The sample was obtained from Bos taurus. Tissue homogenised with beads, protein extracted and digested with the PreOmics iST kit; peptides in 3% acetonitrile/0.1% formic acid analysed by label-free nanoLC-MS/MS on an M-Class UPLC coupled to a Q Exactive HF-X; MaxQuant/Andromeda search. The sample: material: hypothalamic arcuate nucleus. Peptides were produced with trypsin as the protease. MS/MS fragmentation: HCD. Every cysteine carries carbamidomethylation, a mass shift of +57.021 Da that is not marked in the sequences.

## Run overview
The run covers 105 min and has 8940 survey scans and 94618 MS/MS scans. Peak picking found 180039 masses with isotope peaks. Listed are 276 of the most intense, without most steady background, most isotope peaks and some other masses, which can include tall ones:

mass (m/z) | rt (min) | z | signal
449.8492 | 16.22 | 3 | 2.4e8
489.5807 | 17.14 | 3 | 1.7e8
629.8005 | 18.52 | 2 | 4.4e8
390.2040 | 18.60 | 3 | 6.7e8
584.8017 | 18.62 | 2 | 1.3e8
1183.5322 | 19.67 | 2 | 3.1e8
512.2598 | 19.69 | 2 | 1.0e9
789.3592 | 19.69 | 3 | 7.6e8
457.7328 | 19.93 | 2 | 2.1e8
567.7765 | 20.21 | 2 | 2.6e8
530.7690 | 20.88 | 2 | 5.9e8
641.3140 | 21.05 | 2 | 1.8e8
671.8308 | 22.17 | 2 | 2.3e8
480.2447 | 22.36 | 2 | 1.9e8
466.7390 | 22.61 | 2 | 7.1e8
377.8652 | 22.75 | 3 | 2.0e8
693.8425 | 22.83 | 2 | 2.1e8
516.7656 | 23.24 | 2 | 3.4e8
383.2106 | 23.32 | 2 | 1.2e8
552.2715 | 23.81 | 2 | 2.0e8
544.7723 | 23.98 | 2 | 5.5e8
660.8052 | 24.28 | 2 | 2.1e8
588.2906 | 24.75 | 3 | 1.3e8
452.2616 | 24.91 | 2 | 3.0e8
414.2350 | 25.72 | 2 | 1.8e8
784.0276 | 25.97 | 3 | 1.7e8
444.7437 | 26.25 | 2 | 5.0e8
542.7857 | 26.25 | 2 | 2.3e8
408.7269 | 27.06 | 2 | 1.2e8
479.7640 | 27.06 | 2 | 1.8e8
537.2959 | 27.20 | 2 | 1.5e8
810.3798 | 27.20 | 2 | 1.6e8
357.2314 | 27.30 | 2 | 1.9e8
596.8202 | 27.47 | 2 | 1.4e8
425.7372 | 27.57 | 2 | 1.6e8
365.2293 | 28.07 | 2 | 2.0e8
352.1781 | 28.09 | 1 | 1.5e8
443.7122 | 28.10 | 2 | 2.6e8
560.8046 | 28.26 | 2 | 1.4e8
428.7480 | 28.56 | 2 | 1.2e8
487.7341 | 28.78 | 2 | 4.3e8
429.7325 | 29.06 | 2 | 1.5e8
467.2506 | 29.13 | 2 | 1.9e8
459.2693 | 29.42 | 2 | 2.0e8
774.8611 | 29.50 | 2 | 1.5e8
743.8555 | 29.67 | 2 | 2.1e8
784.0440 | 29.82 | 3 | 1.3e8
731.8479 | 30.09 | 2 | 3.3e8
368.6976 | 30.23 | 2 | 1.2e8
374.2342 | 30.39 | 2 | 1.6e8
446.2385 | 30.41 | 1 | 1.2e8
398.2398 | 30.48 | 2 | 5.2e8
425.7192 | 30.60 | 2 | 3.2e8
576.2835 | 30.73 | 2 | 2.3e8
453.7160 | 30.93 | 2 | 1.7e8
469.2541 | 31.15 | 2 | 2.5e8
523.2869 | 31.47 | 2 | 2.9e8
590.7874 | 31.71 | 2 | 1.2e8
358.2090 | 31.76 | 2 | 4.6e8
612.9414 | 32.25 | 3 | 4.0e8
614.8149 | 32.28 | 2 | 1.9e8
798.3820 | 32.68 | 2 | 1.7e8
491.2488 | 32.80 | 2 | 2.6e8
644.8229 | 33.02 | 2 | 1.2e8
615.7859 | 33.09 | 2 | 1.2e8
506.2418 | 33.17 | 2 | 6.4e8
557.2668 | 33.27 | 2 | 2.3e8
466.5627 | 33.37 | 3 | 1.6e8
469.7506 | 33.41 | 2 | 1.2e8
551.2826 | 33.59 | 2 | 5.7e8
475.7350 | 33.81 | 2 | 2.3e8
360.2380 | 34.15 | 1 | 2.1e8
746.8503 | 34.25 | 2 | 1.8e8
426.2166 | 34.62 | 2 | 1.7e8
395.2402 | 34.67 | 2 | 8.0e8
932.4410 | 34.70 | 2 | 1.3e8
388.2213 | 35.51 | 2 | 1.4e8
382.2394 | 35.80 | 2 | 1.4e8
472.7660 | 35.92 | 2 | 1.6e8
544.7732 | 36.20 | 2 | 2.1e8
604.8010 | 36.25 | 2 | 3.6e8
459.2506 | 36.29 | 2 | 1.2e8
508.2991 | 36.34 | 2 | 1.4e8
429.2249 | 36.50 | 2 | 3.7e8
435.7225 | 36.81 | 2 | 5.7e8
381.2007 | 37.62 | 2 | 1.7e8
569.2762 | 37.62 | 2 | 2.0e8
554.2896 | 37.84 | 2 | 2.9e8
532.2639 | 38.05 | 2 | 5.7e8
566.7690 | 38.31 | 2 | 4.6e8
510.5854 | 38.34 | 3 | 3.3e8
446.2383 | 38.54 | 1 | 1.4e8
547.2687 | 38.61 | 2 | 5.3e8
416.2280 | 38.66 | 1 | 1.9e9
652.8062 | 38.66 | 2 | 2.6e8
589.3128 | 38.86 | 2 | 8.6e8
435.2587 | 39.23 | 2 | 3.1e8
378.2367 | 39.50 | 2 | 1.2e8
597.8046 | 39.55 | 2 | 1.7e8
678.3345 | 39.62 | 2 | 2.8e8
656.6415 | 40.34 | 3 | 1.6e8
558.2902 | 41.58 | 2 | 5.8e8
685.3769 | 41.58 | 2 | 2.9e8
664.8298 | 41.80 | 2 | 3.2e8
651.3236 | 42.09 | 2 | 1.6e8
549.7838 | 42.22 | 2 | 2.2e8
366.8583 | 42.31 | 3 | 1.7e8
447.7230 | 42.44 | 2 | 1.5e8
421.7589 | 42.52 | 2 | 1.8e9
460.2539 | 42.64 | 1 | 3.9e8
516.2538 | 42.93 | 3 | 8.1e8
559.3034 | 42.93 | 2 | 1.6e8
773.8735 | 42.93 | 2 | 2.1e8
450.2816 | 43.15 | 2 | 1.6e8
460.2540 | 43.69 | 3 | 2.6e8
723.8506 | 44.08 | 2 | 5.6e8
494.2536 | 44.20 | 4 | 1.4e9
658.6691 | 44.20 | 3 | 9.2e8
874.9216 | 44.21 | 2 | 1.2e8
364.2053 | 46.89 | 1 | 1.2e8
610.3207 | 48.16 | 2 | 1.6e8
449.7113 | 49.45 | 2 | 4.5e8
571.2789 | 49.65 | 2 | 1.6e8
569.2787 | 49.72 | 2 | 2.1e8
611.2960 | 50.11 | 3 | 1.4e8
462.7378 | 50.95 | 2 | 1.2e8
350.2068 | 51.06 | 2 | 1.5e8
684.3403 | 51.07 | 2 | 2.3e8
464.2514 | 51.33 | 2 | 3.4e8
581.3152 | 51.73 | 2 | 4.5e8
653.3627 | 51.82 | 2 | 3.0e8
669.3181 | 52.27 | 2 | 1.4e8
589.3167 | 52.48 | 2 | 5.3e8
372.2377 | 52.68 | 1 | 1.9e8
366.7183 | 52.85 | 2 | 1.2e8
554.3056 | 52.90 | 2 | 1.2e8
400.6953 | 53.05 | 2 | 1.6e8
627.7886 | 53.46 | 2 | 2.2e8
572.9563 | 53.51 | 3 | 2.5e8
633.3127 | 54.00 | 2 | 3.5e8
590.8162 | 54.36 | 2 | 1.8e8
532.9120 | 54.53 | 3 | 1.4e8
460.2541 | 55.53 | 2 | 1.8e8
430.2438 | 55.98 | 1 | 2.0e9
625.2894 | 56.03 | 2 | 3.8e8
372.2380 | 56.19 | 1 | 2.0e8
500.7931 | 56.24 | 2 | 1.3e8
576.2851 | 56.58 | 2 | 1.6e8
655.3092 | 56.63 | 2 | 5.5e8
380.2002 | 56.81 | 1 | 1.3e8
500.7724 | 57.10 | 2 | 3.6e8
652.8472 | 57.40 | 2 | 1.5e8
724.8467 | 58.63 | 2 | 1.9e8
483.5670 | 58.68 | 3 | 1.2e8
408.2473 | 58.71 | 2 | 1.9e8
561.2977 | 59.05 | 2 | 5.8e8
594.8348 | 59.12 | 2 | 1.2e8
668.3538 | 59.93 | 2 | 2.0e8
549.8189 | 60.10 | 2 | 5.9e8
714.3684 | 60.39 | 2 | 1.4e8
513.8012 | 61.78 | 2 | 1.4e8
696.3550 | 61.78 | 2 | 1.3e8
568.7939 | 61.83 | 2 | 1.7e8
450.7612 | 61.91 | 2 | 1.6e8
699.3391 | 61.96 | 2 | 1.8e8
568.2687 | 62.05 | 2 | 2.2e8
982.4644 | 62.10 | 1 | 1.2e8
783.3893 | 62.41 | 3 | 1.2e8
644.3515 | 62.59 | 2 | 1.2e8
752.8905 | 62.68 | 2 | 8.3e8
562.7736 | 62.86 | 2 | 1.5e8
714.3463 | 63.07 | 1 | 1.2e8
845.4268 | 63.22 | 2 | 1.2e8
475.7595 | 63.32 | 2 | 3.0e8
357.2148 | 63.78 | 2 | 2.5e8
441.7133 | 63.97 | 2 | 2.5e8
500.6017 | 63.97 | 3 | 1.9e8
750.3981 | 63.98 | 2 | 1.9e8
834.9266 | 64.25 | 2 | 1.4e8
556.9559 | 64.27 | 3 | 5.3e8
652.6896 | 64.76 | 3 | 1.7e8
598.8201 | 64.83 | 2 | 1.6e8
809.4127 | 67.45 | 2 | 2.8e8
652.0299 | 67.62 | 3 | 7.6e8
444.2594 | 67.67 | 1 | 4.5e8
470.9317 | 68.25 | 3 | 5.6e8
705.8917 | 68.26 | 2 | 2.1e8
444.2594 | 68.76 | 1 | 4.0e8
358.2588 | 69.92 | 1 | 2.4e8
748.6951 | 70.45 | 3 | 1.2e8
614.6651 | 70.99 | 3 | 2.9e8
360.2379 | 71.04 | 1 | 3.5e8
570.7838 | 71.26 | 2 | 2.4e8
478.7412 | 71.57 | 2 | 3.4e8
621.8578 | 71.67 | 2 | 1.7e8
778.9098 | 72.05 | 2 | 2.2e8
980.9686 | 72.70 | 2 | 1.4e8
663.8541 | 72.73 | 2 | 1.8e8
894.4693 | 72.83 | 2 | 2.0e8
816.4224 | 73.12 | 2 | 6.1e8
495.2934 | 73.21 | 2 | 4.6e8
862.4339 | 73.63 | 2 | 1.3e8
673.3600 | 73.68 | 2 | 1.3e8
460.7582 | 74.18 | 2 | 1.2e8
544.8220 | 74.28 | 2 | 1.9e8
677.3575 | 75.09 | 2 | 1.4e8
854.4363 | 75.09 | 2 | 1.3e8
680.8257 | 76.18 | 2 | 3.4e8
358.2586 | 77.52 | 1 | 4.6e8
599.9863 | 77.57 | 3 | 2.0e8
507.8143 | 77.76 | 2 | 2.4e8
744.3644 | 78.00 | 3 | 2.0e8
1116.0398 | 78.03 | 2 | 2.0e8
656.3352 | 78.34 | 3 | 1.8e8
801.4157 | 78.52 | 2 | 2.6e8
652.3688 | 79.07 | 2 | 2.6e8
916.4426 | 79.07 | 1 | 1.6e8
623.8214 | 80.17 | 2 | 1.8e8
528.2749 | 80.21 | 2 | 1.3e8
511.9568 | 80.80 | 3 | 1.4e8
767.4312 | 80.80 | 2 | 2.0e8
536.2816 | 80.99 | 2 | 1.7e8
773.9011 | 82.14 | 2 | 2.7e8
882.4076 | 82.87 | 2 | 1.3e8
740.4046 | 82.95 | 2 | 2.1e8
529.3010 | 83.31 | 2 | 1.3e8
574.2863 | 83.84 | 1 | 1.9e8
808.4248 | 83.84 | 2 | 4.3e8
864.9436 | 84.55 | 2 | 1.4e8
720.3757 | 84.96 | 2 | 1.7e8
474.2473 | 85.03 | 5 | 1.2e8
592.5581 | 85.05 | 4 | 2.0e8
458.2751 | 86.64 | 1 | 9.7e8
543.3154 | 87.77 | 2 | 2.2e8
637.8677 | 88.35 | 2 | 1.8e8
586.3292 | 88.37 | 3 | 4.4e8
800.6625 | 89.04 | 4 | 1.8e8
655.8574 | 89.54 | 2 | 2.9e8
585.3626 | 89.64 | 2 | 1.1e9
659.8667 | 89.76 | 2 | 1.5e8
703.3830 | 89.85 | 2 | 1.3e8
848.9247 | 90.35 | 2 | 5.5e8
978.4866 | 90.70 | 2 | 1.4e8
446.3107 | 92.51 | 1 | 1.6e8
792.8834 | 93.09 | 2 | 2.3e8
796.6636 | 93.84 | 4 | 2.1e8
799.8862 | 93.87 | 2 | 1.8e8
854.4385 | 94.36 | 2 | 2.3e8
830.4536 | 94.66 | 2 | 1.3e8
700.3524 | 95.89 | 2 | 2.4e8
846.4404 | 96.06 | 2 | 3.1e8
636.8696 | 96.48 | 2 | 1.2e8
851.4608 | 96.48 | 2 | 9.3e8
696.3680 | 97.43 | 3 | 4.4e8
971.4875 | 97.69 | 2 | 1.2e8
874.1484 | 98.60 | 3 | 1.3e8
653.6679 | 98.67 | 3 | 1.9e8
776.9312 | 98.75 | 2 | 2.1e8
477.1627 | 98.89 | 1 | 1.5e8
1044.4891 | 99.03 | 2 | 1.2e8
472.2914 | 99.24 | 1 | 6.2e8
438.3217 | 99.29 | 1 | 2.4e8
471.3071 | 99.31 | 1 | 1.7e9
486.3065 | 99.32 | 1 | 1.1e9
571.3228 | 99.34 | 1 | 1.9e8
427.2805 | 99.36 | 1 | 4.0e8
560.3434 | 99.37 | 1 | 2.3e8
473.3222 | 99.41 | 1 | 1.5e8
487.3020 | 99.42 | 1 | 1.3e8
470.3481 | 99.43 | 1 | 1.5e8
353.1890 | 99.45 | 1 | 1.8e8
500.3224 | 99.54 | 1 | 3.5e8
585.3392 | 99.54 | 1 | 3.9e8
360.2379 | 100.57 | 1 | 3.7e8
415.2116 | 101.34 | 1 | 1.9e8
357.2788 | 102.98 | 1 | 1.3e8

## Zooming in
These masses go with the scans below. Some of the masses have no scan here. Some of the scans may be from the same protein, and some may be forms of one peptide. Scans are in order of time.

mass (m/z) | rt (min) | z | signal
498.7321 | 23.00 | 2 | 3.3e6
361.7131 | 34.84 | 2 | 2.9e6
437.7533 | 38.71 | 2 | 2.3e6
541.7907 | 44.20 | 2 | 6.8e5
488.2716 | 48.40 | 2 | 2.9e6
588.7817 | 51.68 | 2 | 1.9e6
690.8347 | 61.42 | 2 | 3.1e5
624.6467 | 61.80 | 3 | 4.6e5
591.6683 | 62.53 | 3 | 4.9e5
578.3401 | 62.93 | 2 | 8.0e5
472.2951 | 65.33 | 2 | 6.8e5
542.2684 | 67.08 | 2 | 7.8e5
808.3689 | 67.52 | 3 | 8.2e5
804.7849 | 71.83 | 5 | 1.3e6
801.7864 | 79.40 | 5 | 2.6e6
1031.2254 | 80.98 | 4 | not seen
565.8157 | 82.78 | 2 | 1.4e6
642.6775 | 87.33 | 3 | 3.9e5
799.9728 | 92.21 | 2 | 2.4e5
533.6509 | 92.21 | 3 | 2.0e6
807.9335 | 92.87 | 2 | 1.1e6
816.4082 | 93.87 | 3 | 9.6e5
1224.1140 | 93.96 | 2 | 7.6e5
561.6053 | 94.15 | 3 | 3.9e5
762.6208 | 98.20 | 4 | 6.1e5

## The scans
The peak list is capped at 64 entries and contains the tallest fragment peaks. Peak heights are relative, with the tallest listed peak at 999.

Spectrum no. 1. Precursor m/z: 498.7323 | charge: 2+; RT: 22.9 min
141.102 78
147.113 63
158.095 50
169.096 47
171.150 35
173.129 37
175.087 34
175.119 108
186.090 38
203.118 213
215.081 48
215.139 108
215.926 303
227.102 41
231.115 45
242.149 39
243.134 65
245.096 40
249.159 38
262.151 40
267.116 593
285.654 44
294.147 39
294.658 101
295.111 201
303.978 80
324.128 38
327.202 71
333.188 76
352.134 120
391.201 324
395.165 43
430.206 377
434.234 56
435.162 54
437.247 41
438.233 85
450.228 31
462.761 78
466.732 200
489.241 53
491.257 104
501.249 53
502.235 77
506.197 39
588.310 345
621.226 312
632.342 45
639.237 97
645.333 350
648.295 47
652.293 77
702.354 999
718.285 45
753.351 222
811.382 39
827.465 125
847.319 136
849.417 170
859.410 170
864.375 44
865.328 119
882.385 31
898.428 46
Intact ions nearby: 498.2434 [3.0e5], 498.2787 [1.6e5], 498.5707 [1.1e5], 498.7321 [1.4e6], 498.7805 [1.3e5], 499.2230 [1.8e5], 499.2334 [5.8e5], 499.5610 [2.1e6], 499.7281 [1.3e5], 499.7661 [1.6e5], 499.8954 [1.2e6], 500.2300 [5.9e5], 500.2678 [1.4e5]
Sequences that fit: no peptide assigned

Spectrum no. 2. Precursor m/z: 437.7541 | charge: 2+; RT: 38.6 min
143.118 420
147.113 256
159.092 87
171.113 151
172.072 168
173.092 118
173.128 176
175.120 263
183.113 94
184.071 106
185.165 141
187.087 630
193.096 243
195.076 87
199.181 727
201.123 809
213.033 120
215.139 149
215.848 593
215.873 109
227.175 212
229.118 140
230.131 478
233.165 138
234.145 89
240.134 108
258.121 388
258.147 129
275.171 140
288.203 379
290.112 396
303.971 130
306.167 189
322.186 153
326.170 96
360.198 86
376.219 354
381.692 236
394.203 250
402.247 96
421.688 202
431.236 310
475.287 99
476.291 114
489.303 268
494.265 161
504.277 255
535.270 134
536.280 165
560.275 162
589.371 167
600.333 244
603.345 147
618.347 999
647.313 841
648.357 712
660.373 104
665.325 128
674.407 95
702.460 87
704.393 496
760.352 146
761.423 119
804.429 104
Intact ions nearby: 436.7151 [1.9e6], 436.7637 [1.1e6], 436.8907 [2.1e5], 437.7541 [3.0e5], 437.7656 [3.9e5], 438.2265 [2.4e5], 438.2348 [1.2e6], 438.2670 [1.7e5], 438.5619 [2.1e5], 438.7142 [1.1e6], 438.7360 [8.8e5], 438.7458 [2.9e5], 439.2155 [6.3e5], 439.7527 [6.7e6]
Sequences that fit:
1) AVTVTDLR, probability 45%
2) LGTVTQQK, probability 35%
Another sequence also explains some of the peaks.
Peak labels (best match): 704.39 [y6], 143.12 [a2], 288.20 [y2], 175.12 [y1], 504.28 [y4], 171.11 [b2], 603.35 [y5]
Likely also present: AWEITQK [z=2] - 147.11 [y1], 275.17 [y2], 376.22 [y3], 489.30 [y4], 618.35 [y5], 804.43 [y6]

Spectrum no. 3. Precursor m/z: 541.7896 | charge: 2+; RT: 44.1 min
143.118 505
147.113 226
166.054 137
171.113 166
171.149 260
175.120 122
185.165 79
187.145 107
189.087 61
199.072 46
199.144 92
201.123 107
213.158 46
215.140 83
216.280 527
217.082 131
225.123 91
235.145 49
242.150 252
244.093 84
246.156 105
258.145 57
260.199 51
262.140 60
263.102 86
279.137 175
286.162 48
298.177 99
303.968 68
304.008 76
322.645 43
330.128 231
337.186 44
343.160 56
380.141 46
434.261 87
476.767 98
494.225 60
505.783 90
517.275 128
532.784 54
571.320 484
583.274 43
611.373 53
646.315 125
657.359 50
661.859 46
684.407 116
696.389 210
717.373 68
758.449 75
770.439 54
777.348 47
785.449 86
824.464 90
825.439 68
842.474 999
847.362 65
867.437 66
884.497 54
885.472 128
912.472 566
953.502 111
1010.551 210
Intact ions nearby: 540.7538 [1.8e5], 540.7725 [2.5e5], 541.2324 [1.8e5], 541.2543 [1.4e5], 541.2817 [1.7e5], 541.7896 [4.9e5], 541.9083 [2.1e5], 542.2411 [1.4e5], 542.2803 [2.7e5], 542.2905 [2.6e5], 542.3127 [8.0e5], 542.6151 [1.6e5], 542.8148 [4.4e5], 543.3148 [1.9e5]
Sequences that fit:
1) AVSEYVSSIK, probability 99%
Peak labels: 912.47 [y8], 143.12 [a2], 147.11 [y1], 696.39 [y6], 171.11 [b2], 434.26 [y4], 825.44 [y7], 258.15 [b3], 532.78 [prec-H2O++], 260.20 [y2]

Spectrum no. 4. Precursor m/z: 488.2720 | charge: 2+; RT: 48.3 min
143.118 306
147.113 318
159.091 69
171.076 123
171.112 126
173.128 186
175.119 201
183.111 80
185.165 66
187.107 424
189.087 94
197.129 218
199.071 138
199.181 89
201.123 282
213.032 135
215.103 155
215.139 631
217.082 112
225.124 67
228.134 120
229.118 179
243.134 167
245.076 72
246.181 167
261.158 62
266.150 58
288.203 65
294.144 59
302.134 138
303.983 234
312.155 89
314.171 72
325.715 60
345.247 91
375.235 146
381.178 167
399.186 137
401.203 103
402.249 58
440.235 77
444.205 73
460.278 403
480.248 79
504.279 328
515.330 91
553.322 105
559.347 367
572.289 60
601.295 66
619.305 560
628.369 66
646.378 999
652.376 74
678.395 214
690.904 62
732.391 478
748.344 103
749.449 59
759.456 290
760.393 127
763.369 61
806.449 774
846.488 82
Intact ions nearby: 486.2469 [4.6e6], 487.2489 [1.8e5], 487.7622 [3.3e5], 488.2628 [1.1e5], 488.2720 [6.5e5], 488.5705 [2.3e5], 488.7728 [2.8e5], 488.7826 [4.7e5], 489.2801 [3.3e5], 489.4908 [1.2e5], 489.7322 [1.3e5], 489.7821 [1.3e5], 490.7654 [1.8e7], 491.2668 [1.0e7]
Sequences that fit:
1) ESLSVDVVK, probability 99%
Peak labels: 646.38 [y6], 460.28 [y4], 559.35 [y5], 147.11 [y1], 759.46 [y7], 246.18 [y2], 302.13 [int. SVD], 199.07 [b2-H2O], 399.19 [b4-H2O], 217.08 [b2], 401.20 [int. SVDV], 189.09 [a2], 345.25 [y3], 312.16 [b3-H2O], 846.49 [y8], 314.17 [int. VDV], 628.37 [y6-H2O]

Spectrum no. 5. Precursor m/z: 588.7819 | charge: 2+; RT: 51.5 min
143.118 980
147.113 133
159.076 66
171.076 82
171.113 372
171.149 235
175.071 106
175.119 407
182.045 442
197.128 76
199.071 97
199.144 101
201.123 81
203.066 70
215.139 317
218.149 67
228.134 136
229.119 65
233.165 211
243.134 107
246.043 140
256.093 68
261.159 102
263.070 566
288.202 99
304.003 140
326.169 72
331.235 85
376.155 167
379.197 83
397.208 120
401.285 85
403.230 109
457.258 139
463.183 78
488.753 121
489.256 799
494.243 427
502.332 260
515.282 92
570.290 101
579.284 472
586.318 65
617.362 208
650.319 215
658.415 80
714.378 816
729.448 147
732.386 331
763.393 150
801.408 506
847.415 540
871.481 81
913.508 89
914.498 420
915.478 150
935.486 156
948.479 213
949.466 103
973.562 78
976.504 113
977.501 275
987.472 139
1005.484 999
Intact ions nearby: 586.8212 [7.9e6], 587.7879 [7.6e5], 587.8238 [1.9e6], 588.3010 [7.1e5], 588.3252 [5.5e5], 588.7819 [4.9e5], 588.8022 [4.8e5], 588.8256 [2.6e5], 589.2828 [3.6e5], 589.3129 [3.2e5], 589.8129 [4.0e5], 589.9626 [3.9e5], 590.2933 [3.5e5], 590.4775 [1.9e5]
Sequences that fit:
1) DM[+15.9949]LSPVDIDR, probability 99%
Peak labels: 714.38 [y6], 263.07 [b2], 801.41 [y7], 914.50 [y8], 175.12 [y1], 376.16 [b3], 403.23 [y3], 199.07 [b2-CH4SO], 463.18 [b4]

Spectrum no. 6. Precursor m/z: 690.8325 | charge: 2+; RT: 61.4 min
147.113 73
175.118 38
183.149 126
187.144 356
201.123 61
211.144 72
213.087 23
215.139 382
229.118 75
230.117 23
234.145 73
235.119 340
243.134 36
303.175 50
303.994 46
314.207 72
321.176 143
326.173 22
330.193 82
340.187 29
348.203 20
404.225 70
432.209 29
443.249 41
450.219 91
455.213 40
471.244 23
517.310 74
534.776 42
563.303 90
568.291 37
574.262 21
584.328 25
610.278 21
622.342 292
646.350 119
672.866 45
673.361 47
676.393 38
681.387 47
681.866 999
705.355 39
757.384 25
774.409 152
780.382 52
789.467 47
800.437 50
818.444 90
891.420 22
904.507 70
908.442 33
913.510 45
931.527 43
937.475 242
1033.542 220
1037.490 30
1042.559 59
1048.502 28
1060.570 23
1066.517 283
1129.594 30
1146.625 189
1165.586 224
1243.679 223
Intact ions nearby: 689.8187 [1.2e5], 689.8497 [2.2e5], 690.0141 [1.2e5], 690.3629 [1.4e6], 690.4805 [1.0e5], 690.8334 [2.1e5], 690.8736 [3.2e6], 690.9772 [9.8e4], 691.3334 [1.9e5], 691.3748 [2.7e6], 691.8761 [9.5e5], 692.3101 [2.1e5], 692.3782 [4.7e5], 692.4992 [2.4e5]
Sequences that fit:
1) ETLEQGLQFCR, probability 90%
Peak labels: 780.38 [y6], 455.21 [b4-H2O], 175.12 [y1], 908.44 [y7], 1037.49 [y8], 213.09 [b2-H2O], 891.42 [y7-NH3], 326.17 [b3-H2O], 610.28 [y4]
Likely also present: HPIEDLIIESSK [z=2] - 147.11 [y1], 234.15 [y2], 235.12 [b2], 321.18 [y3], 348.20 [b3], 450.22 [y4], 563.30 [y5], 676.39 [y6], 705.36 [b6], 818.44 [b7], 931.53 [b8], 1033.54 [y9], 1060.57 [b9], 1146.63 [y10], 1243.68 [y11]

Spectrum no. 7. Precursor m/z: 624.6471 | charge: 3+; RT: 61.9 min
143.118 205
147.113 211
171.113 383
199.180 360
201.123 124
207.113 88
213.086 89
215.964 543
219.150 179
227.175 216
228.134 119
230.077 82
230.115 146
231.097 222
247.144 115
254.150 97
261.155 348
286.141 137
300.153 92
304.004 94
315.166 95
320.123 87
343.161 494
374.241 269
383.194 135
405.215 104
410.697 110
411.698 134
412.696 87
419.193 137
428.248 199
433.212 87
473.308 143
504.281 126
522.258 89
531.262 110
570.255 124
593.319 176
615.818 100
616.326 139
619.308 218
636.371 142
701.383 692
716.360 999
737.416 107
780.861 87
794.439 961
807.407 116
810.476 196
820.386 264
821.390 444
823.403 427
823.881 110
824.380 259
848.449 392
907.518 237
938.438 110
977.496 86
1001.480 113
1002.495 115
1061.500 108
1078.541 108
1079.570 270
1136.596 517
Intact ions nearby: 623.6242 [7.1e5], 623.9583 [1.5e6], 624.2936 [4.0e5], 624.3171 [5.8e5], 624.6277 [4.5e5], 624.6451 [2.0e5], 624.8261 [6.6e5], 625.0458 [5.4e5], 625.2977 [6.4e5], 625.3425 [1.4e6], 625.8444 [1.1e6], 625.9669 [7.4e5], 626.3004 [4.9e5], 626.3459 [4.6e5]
Sequences that fit:
1) LLSSGFSLEDPQTHANR, probability 50%
Peak labels: 823.40 [y7], 199.18 [a2], 227.18 [b2], 938.44 [y8]

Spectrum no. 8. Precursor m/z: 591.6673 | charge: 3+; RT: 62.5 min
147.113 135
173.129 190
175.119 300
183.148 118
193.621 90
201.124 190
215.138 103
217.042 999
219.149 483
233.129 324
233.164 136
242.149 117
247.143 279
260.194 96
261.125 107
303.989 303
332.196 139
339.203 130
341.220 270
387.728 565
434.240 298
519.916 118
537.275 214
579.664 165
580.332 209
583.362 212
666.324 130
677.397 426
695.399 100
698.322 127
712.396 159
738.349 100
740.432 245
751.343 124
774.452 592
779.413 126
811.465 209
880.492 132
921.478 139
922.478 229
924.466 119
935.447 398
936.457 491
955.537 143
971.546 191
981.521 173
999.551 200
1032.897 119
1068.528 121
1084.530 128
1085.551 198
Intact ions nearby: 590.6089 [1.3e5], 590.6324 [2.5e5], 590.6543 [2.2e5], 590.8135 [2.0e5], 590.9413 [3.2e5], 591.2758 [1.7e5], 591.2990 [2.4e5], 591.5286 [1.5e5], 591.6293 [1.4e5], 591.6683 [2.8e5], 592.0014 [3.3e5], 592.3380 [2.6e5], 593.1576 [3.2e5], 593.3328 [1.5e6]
Sequences that fit:
1) EIRDLLASTPPPAAPPK, probability 90%
Peak labels: 774.45 [y8], 387.73 [y8++], 677.40 [y7], 434.24 [int. PPPAA], 341.22 [y3], 740.43 [b6], 811.47 [b7], 999.55 [b9], 971.55 [a9], 147.11 [y1], 880.49 [b8-H2O], 339.20 [y7++], 242.15 [y5++], 215.14 [a2]

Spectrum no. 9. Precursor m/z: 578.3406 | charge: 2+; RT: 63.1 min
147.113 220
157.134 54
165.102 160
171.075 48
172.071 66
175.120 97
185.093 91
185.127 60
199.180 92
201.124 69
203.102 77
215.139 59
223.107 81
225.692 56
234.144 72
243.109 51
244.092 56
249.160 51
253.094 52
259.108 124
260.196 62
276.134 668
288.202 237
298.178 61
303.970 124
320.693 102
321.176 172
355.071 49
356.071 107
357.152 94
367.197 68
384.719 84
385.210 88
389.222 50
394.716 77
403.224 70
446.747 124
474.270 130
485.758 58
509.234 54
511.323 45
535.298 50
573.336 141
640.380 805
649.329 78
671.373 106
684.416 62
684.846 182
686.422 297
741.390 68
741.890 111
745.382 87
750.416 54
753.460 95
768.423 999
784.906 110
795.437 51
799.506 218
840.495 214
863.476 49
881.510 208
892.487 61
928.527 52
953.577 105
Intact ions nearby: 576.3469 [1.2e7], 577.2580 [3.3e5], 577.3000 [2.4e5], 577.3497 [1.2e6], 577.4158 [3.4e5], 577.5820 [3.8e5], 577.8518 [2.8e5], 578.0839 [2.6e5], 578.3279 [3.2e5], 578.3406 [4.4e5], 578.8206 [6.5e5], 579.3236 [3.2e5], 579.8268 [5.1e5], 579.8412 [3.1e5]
Sequences that fit:
1) TTLSLPPSAIR, probability 99%
Peak labels: 640.38 [y6], 288.20 [y2], 840.50 [y8], 953.58 [y9], 320.69 [y6++], 175.12 [y1], 753.46 [y7], 185.09 [b2-H2O], 385.21 [b4-H2O], 203.10 [b2], 403.22 [b4], 298.18 [b3-H2O]
Likely also present: NGGQILVADLR [z=2] - 172.07 [b2], 357.15 [b4], 474.27 [y4], 573.34 [y5], 686.42 [y6], 799.51 [y7]

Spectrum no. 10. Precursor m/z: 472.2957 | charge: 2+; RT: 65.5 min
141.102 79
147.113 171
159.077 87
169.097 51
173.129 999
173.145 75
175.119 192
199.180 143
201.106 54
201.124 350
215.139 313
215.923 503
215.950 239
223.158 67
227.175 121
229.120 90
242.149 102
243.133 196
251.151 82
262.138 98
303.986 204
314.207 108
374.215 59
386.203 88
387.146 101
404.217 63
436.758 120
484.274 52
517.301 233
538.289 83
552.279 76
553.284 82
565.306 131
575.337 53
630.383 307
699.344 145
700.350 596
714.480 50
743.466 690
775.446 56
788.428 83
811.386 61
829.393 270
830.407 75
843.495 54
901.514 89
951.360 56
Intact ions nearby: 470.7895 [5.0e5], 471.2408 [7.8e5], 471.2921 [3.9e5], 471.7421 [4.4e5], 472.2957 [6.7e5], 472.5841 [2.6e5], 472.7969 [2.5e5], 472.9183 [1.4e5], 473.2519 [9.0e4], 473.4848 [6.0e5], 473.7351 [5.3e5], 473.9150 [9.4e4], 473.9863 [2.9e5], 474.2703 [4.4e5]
Sequences that fit:
1) SILLLQEK, probability 80%
2) SILILQEK, probability 15%
Mass alone cannot separate the I and L versions.
Peak labels (best match): 173.13 [a2], 743.47 [y6], 201.12 [b2], 630.38 [y5], 517.30 [y4], 147.11 [y1], 314.21 [b3], 386.20 [y3-H2O], 404.22 [y3], 484.27 [int. LLQE]

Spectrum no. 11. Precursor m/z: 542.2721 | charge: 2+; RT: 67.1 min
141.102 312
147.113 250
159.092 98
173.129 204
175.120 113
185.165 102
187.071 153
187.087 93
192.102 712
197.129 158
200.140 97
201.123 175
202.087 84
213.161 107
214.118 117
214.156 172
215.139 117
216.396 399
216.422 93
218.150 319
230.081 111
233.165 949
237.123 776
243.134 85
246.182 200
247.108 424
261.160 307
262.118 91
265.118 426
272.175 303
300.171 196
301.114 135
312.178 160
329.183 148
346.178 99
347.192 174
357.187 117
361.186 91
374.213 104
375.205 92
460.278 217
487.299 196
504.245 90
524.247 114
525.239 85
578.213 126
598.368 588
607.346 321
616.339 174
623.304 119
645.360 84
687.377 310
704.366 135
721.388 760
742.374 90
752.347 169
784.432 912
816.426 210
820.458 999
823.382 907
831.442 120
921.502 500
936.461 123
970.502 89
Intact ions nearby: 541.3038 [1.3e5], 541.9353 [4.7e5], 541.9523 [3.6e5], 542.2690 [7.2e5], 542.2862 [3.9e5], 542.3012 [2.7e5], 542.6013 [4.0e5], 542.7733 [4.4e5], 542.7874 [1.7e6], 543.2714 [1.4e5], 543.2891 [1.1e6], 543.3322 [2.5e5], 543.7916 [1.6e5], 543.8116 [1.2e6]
Sequences that fit:
1) FLAEDFDVK, probability 99%
Peak labels: 233.17 [a2], 823.38 [y7], 261.16 [b2], 147.11 [y1], 246.18 [y2], 752.35 [y6], 936.46 [y8], 623.30 [y5]
Likely also present: YTVNFLEAK [z=2] - 218.15 [y2], 265.12 [b2], 347.19 [y3], 460.28 [y4], 607.35 [y5], 721.39 [y6], 820.46 [y7], 921.50 [y8]

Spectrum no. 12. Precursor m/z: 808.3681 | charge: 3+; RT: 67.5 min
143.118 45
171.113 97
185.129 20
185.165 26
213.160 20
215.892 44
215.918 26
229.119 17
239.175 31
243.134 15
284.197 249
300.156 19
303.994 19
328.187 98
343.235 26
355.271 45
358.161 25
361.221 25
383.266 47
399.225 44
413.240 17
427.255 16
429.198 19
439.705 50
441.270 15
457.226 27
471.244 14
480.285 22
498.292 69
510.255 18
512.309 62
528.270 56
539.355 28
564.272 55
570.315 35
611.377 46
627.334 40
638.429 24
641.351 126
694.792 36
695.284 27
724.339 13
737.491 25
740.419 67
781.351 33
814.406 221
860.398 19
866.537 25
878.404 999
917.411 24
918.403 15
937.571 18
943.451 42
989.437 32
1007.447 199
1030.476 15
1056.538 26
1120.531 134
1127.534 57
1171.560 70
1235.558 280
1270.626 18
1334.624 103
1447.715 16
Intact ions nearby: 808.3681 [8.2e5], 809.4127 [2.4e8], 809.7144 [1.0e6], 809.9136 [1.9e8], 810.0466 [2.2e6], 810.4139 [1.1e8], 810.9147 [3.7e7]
Sequences that fit:
1) LATSTDPSCSGFAPPDFNHCLK selected as M+1, probability 60%
Peak labels: 1127.53 [y9], 564.27 [y9++], 917.41 [y16++], 185.13 [b2], 1030.48 [y8]

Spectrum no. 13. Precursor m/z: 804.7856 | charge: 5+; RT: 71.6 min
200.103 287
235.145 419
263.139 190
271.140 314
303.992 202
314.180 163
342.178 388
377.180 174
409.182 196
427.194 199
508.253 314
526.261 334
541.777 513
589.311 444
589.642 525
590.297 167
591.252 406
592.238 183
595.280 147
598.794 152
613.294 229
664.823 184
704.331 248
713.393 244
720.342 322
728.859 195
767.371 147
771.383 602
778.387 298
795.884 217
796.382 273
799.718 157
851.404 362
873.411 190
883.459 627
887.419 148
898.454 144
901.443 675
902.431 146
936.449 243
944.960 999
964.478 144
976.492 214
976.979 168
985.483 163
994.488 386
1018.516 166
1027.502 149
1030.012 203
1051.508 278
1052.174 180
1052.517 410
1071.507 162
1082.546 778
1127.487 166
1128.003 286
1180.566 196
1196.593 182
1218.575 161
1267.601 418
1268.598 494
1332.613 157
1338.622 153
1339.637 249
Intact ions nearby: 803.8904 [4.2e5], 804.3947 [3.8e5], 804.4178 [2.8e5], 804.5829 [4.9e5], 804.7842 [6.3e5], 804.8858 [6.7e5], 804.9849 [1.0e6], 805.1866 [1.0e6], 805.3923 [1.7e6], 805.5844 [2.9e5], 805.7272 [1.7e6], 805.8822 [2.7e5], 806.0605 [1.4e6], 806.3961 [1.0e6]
Sequences that fit:
1) VYNLDFNPPHVHGM[+15.9949]DDVTGEPLVQQEDDKPEAVAAR selected as M+1, probability 40%
2) VYNLDFNP[+15.9949]PHVHGMDDVTGEPLVQQEDDKPEAVAAR selected as M+1, probability 10%
3) VYNLDFNPP[+15.9949]HVHGMDDVTGEPLVQQEDDKPEAVAAR selected as M+1, probability 10%
The site of the modification is ambiguous.
Peak labels (best match): 883.46 [y16++], 589.64 [y16+++ isotope], 589.31 [y16+++], 235.15 [a2], 720.34 [y13-NH3++], 778.39 [y14++], 713.39 [y7], 976.49 [y18++], 728.86 [y13++], 263.14 [b2], 664.82 [y12++], 377.18 [b3], 1127.49 [b20++], 1018.52 [y19-NH3++]

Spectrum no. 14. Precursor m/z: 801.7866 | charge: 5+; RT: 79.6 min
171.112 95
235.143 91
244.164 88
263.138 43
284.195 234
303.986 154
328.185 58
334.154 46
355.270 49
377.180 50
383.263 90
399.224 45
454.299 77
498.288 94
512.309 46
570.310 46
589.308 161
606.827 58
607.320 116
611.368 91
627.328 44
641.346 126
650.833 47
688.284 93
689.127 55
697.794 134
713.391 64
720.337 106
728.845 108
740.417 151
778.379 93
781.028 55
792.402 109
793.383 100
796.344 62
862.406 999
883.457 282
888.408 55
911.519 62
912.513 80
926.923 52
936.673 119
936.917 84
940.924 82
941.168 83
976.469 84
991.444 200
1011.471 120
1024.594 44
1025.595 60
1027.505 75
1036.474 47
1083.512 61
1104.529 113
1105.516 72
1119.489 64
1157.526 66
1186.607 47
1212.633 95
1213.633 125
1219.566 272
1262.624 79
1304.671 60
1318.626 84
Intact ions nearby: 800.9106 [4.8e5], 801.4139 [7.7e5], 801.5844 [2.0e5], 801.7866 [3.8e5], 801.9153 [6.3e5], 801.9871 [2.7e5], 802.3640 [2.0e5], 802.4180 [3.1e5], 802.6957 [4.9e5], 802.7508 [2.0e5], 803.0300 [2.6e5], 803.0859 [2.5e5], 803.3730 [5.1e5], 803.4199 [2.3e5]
Sequences that fit:
1) VYNLDFNPPHVHGMDDVTGEPLVQQEDDKPEAVAAR selected as M+2, probability 60%
Peak labels: 883.46 [y16++], 589.31 [y16+++], 728.85 [y13++], 720.34 [y13-NH3++], 778.38 [y14++], 235.14 [a2], 976.47 [y18++], 713.39 [y7], 1119.49 [b20++], 377.18 [b3], 263.14 [b2]

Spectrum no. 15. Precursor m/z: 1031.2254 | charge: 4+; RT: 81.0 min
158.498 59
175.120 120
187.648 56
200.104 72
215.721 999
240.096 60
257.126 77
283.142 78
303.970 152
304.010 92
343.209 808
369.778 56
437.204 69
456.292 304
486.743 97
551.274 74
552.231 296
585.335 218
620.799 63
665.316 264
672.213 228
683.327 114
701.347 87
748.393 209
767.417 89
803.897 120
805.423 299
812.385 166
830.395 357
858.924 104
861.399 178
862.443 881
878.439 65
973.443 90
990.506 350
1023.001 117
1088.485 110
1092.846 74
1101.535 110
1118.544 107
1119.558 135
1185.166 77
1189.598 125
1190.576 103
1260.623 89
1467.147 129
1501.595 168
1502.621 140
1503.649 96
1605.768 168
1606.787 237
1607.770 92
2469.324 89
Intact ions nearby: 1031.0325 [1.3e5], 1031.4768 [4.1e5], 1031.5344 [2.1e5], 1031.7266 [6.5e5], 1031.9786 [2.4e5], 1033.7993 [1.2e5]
Sequences that fit:
1) EPLDDLFPNDDDDPGQGIQQQHSSAAAAAQQGGYEIPAR, probability 90%
Peak labels: 862.44 [y8], 343.21 [y3], 830.40 [b7], 990.51 [y9], 456.29 [y4], 805.42 [y7], 552.23 [b5-H2O], 665.32 [b6-H2O], 672.21 [int. PNDDDD], 585.34 [y5], 748.39 [y6], 1501.60 [b13], 812.39 [b7-H2O], 1467.15 [b28++], 1189.60 [y11], 175.12 [y1], 683.33 [b6], 1101.54 [y10-NH3], 1118.54 [y10], 486.74 [y9-H2O++], 1260.62 [y12], 701.35 [int. PLDDLF], 283.14 [int. PGQ], 257.13 [int. QQ], 551.27 [y10-NH3++], 200.10 [int. AQ], 437.20 [b4-H2O]

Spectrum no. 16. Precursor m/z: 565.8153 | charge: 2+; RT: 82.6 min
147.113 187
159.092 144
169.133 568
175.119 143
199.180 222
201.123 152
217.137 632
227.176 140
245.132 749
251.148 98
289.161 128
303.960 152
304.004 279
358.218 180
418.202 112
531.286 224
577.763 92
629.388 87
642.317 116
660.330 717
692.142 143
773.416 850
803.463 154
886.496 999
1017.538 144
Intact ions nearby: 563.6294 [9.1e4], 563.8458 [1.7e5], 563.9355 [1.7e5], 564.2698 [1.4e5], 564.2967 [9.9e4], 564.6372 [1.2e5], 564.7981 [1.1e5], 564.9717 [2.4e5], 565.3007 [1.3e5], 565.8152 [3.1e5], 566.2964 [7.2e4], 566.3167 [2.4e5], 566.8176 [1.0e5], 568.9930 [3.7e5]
Sequences that fit:
1) LMLLELENR, probability 99%
Peak labels: 886.50 [y7], 773.42 [y6], 245.13 [b2], 660.33 [y5], 217.14 [a2], 531.29 [y4], 199.18 [int. LL-CO], 358.22 [b3], 1017.54 [y8], 175.12 [y1], 227.18 [int. LL], 289.16 [y2], 642.32 [y5-H2O], 418.20 [y3]

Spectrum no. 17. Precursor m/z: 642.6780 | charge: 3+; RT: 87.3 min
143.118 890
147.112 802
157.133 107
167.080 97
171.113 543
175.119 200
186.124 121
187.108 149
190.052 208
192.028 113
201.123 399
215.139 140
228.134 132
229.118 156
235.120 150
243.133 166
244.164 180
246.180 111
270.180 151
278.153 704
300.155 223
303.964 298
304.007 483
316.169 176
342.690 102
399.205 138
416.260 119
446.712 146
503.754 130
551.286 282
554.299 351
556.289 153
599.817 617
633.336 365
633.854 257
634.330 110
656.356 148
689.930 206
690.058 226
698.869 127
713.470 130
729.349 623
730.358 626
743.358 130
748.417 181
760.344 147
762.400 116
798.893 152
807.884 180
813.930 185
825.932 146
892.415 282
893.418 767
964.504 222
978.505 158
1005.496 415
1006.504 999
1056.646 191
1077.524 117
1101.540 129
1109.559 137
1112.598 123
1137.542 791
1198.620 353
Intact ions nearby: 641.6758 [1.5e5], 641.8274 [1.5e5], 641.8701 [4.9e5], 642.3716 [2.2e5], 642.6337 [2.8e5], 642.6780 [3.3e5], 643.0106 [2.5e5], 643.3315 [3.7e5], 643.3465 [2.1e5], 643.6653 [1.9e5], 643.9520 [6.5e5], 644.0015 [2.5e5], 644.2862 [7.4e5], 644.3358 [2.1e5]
Sequences that fit:
1) GLEMALLPHAYEQNLVK, probability 99%
Peak labels: 143.12 [a2], 147.11 [y1], 599.82 [y10++], 171.11 [b2], 1198.62 [y10], 551.29 [y9++], 300.16 [b3], 964.50 [y8], 813.93 [y14++], 748.42 [y13++], 316.17 [int. MAL], 656.36 [y11++], 246.18 [y2]

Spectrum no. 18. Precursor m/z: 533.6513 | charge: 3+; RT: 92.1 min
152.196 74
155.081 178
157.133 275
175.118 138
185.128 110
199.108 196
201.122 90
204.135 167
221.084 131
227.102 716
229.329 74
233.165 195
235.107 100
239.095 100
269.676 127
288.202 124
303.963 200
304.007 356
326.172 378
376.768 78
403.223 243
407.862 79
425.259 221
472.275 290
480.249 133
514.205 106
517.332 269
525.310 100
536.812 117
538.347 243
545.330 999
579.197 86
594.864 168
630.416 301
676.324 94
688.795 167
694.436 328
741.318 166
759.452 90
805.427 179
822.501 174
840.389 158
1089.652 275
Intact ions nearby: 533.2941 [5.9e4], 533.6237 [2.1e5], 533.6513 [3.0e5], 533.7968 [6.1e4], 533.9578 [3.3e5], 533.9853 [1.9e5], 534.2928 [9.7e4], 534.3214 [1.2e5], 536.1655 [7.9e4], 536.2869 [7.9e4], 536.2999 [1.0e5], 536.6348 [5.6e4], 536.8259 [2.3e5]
Sequences that fit:
1) LAPEVPGLQGVLHLR, probability 99%
Peak labels: 545.33 [y10++], 326.17 [int. PEV], 694.44 [y6], 472.28 [y13+++], 157.13 [a2], 1089.65 [y10], 538.35 [y4], 425.26 [y3], 822.50 [y7], 594.86 [y11++], 175.12 [y1], 269.68 [y4++], 288.20 [y2], 536.81 [y10-NH3++], 185.13 [b2]

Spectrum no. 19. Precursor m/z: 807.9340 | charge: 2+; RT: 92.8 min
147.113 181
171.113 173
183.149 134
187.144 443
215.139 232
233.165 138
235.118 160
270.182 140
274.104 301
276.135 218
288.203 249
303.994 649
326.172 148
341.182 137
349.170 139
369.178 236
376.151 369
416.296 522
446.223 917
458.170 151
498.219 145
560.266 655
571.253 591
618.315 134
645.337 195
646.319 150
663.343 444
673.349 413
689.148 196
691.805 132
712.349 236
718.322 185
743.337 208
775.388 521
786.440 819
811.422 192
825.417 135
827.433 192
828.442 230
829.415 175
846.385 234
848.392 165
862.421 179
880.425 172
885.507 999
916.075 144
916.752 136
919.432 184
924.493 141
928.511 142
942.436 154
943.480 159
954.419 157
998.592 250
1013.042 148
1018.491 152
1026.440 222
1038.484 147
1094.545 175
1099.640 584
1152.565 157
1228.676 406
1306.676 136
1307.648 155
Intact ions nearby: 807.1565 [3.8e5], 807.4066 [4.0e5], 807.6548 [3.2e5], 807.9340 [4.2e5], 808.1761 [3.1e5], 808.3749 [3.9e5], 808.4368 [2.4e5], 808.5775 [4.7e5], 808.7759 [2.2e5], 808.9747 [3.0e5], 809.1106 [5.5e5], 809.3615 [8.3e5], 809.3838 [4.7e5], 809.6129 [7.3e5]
Sequences that fit:
1) GDTLETLVLLNPSDK, probability 99%
Peak labels: 885.51 [y8], 446.22 [y4], 786.44 [y7], 560.27 [y5], 1099.64 [y10], 673.35 [y6], 1228.68 [y11], 274.10 [b3], 998.59 [y9], 712.35 [b7-H2O], 369.18 [b4-H2O], 811.42 [b8-H2O], 147.11 [y1], 829.42 [b8], 498.22 [b5-H2O], 924.49 [b9-H2O], 349.17 [y3]

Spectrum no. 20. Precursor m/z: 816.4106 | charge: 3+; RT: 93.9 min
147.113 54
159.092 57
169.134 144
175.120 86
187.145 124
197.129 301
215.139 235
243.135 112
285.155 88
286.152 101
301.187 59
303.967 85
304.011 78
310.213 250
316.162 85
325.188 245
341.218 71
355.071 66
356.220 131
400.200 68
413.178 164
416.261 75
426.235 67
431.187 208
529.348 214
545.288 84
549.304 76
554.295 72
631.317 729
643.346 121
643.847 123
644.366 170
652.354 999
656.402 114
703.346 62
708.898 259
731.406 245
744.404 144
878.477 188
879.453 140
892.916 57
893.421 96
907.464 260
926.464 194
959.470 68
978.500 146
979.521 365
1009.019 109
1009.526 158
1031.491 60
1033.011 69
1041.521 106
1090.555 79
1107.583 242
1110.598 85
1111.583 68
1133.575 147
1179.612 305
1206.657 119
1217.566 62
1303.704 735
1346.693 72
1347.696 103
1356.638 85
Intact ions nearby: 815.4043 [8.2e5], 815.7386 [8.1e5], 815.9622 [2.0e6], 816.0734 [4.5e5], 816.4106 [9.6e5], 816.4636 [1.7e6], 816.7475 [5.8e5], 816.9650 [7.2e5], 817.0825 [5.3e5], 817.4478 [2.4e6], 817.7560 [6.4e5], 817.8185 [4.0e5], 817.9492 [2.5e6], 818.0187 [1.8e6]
Sequences that fit:
1) SGGSAAPPGSPVYLDLAYLPSGGSAR, probability 90%
Peak labels: 631.32 [y7], 907.46 [y9], 431.19 [b6], 413.18 [b6-H2O], 1009.53 [y20++ isotope], 978.50 [y10], 744.40 [y8], 1009.02 [y20++], 175.12 [y1], 316.16 [y7++], 1356.64 [b15]

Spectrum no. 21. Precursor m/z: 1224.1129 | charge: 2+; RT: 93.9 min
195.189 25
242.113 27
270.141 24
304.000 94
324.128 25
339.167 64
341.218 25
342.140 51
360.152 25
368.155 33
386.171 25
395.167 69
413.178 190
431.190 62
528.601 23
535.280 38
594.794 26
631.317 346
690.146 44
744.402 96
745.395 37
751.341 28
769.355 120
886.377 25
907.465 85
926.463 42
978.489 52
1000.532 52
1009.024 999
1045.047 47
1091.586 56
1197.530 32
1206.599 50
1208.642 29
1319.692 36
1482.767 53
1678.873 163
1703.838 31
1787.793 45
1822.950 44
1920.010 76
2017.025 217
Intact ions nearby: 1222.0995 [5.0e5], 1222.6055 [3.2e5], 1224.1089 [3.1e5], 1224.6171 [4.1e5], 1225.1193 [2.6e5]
The same neutral mass as scan 20, in a different charge state and at about the same time. Recurring here: that scan's b6, y7, y8, y9, y10 and y20++.
Sequences that fit:
1) SGGSAAPPGSPVYLDLAYLPSGGSAR, probability 99%
Peak labels: 1009.02 [y20++], 631.32 [y7], 2017.03 [y20], 413.18 [b6-H2O], 1678.87 [y16], 769.36 [b10], 744.40 [y8], 907.47 [y9], 1920.01 [y19], 339.17 [int. PPGS], 431.19 [b6], 1091.59 [y11], 1482.77 [y14], 978.49 [y10], 342.14 [b5-H2O], 1206.60 [y12], 1822.95 [y18], 1319.69 [y13], 1703.84 [b18], 751.34 [b10-H2O], 242.11 [int. PGS], 386.17 [int. PSGGS], 360.15 [b5]

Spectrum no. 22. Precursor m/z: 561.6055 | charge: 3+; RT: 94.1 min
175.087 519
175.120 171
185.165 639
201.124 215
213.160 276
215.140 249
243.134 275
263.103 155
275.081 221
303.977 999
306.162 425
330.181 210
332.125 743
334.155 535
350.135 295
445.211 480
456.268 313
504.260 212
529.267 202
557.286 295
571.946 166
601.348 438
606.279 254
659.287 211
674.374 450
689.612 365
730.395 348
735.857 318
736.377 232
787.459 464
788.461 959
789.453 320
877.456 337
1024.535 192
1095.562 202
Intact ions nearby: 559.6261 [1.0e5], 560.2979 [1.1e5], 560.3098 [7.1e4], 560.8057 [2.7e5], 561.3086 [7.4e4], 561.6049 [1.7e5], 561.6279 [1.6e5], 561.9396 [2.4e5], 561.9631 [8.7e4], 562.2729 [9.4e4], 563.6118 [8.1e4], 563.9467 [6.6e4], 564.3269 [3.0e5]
Sequences that fit:
1) CNLEAAFFEGHFLK, probability 90%
Peak labels: 601.35 [y5], 730.40 [y6], 877.46 [y7], 275.08 [b2], 504.26 [y8-NH3++], 659.29 [b6], 1095.56 [y9], 1024.54 [y8]

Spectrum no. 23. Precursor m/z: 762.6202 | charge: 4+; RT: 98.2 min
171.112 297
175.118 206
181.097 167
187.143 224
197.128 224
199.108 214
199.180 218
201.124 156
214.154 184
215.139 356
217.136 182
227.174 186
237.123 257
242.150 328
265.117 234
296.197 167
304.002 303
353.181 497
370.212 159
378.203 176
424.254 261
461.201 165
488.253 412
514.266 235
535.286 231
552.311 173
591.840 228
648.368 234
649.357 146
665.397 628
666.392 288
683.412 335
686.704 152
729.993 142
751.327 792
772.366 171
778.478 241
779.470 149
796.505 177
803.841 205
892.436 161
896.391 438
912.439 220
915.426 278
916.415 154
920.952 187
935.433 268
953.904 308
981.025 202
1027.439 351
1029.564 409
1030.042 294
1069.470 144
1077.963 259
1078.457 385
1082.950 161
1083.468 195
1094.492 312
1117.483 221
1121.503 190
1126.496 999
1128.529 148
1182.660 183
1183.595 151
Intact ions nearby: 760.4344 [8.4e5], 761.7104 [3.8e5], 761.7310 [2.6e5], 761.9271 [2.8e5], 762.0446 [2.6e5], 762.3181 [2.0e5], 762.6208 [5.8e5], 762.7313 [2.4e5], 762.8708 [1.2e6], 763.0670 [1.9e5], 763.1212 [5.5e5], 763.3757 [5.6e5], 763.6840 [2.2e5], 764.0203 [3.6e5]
Sequences that fit:
1) QLQVTLIPTFDSVAM[+15.9949]HEWYEETHTR, probability 99%
Peak labels: 1126.50 [y18++], 751.33 [y18+++], 665.40 [b6-H2O], 353.18 [b3-NH3], 896.39 [y14++], 1078.46 [y17++ isotope], 215.14 [int. TL], 1027.44 [y16++], 683.41 [b6], 242.15 [b2], 1094.49 [y18-CH4SO++], 953.90 [y15++], 171.11 [int. VA], 666.39 [b6-NH3], 935.43 [y7], 1077.96 [y17++], 778.48 [b7-H2O], 514.27 [y4], 197.13 [int. TL-H2O], 187.14 [int. TL-CO], 1117.48 [y18-H2O++], 199.18 [int. LI-CO], 199.11 [int. PT], 175.12 [y1], 1121.50 [y8], 227.17 [int. LI], 214.15 [a2], 796.51 [b7], 552.31 [b5-H2O], 772.37 [y6], 181.10 [int. PT-H2O], 461.20 [int. PTFD], 370.21 [b3], 201.12 [int. VT], 779.47 [b7-NH3], 1069.47 [y17-NH3++]

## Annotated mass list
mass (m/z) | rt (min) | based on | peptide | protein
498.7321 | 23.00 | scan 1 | unassigned | -
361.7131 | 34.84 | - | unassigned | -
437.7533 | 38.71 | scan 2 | AVTVTDLR (only a guess) | -
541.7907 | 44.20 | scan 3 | AVSEYVSSIK | FAM120C
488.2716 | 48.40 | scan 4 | ESLSVDVVK | KLC1
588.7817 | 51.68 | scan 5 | DM[+15.9949]LSPVDIDR | PLPP3
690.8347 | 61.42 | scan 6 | ETLEQGLQFCR | LSS
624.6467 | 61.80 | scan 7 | LLSSGFSLEDPQTHANR (only a guess) | HSP90AA1, if the peptide is right
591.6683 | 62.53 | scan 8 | EIRDLLASTPPPAAPPK | MAP1S
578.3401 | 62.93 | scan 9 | TTLSLPPSAIR | PLPP3
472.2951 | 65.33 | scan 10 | SILLLQEK (I or L uncertain) | LSS
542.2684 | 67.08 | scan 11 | FLAEDFDVK | COG7
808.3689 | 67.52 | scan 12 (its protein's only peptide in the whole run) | LATSTDPSCSGFAPPDFNHCLK selected as M+1 (uncertain) | SLC22A17, if the peptide is right (rests on one peptide)
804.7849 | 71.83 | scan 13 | VYNLDFNPPHVHGM[+15.9949]DDVTGEPLVQQEDDKPEAVAAR selected as M+1 (only a guess) | AK4, if the peptide is right
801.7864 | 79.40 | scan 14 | VYNLDFNPPHVHGMDDVTGEPLVQQEDDKPEAVAAR selected as M+2 (uncertain) | AK4, if the peptide is right
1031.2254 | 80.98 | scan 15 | EPLDDLFPNDDDDPGQGIQQQHSSAAAAAQQGGYEIPAR | KLC1
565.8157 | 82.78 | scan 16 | LMLLELENR | AK4
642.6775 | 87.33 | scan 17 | GLEMALLPHAYEQNLVK | COG7
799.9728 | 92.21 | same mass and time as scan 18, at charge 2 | LAPEVPGLQGVLHLR | MAP1S
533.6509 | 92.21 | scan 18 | LAPEVPGLQGVLHLR | MAP1S
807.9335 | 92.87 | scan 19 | GDTLETLVLLNPSDK | MAP1S
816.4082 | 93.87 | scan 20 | SGGSAAPPGSPVYLDLAYLPSGGSAR | MAP1S
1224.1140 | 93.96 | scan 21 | SGGSAAPPGSPVYLDLAYLPSGGSAR | MAP1S
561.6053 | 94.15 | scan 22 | CNLEAAFFEGHFLK | FHIP2A
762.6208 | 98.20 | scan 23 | QLQVTLIPTFDSVAM[+15.9949]HEWYEETHTR | MAP1S

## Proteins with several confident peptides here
- Scans 4 and 15: 2 peptides of Kinesin light chain (KLC1, A0AAA9SC40). These scans cover residues 174-212 and 523-531 of its 677 residues.
- Scans 5 and 9: 2 peptides of Phospholipid phosphatase 3 (PLPP3, Q3SZE3). These scans cover residues 283-293 and 295-304 of its 311 residues.
- Scans 6 and 10: 2 peptides of Lanosterol synthase (LSS, P84466). These scans cover residues 463-470 and 558-568 of its 732 residues.
- Scans 8, 18, 19, 20, 21 and 23: 5 peptides of Microtubule-associated protein 1S (MAP1S, A6QQ70). These scans cover residues 83-97, 149-165, 179-193, 943-968 and 1013-1037 of its 1066 residues.
- Scans 11 and 17: 2 peptides of Conserved oligomeric Golgi complex subunit 7 (COG7, A2VDR8). These scans cover residues 6-14 and 327-343 of its 770 residues.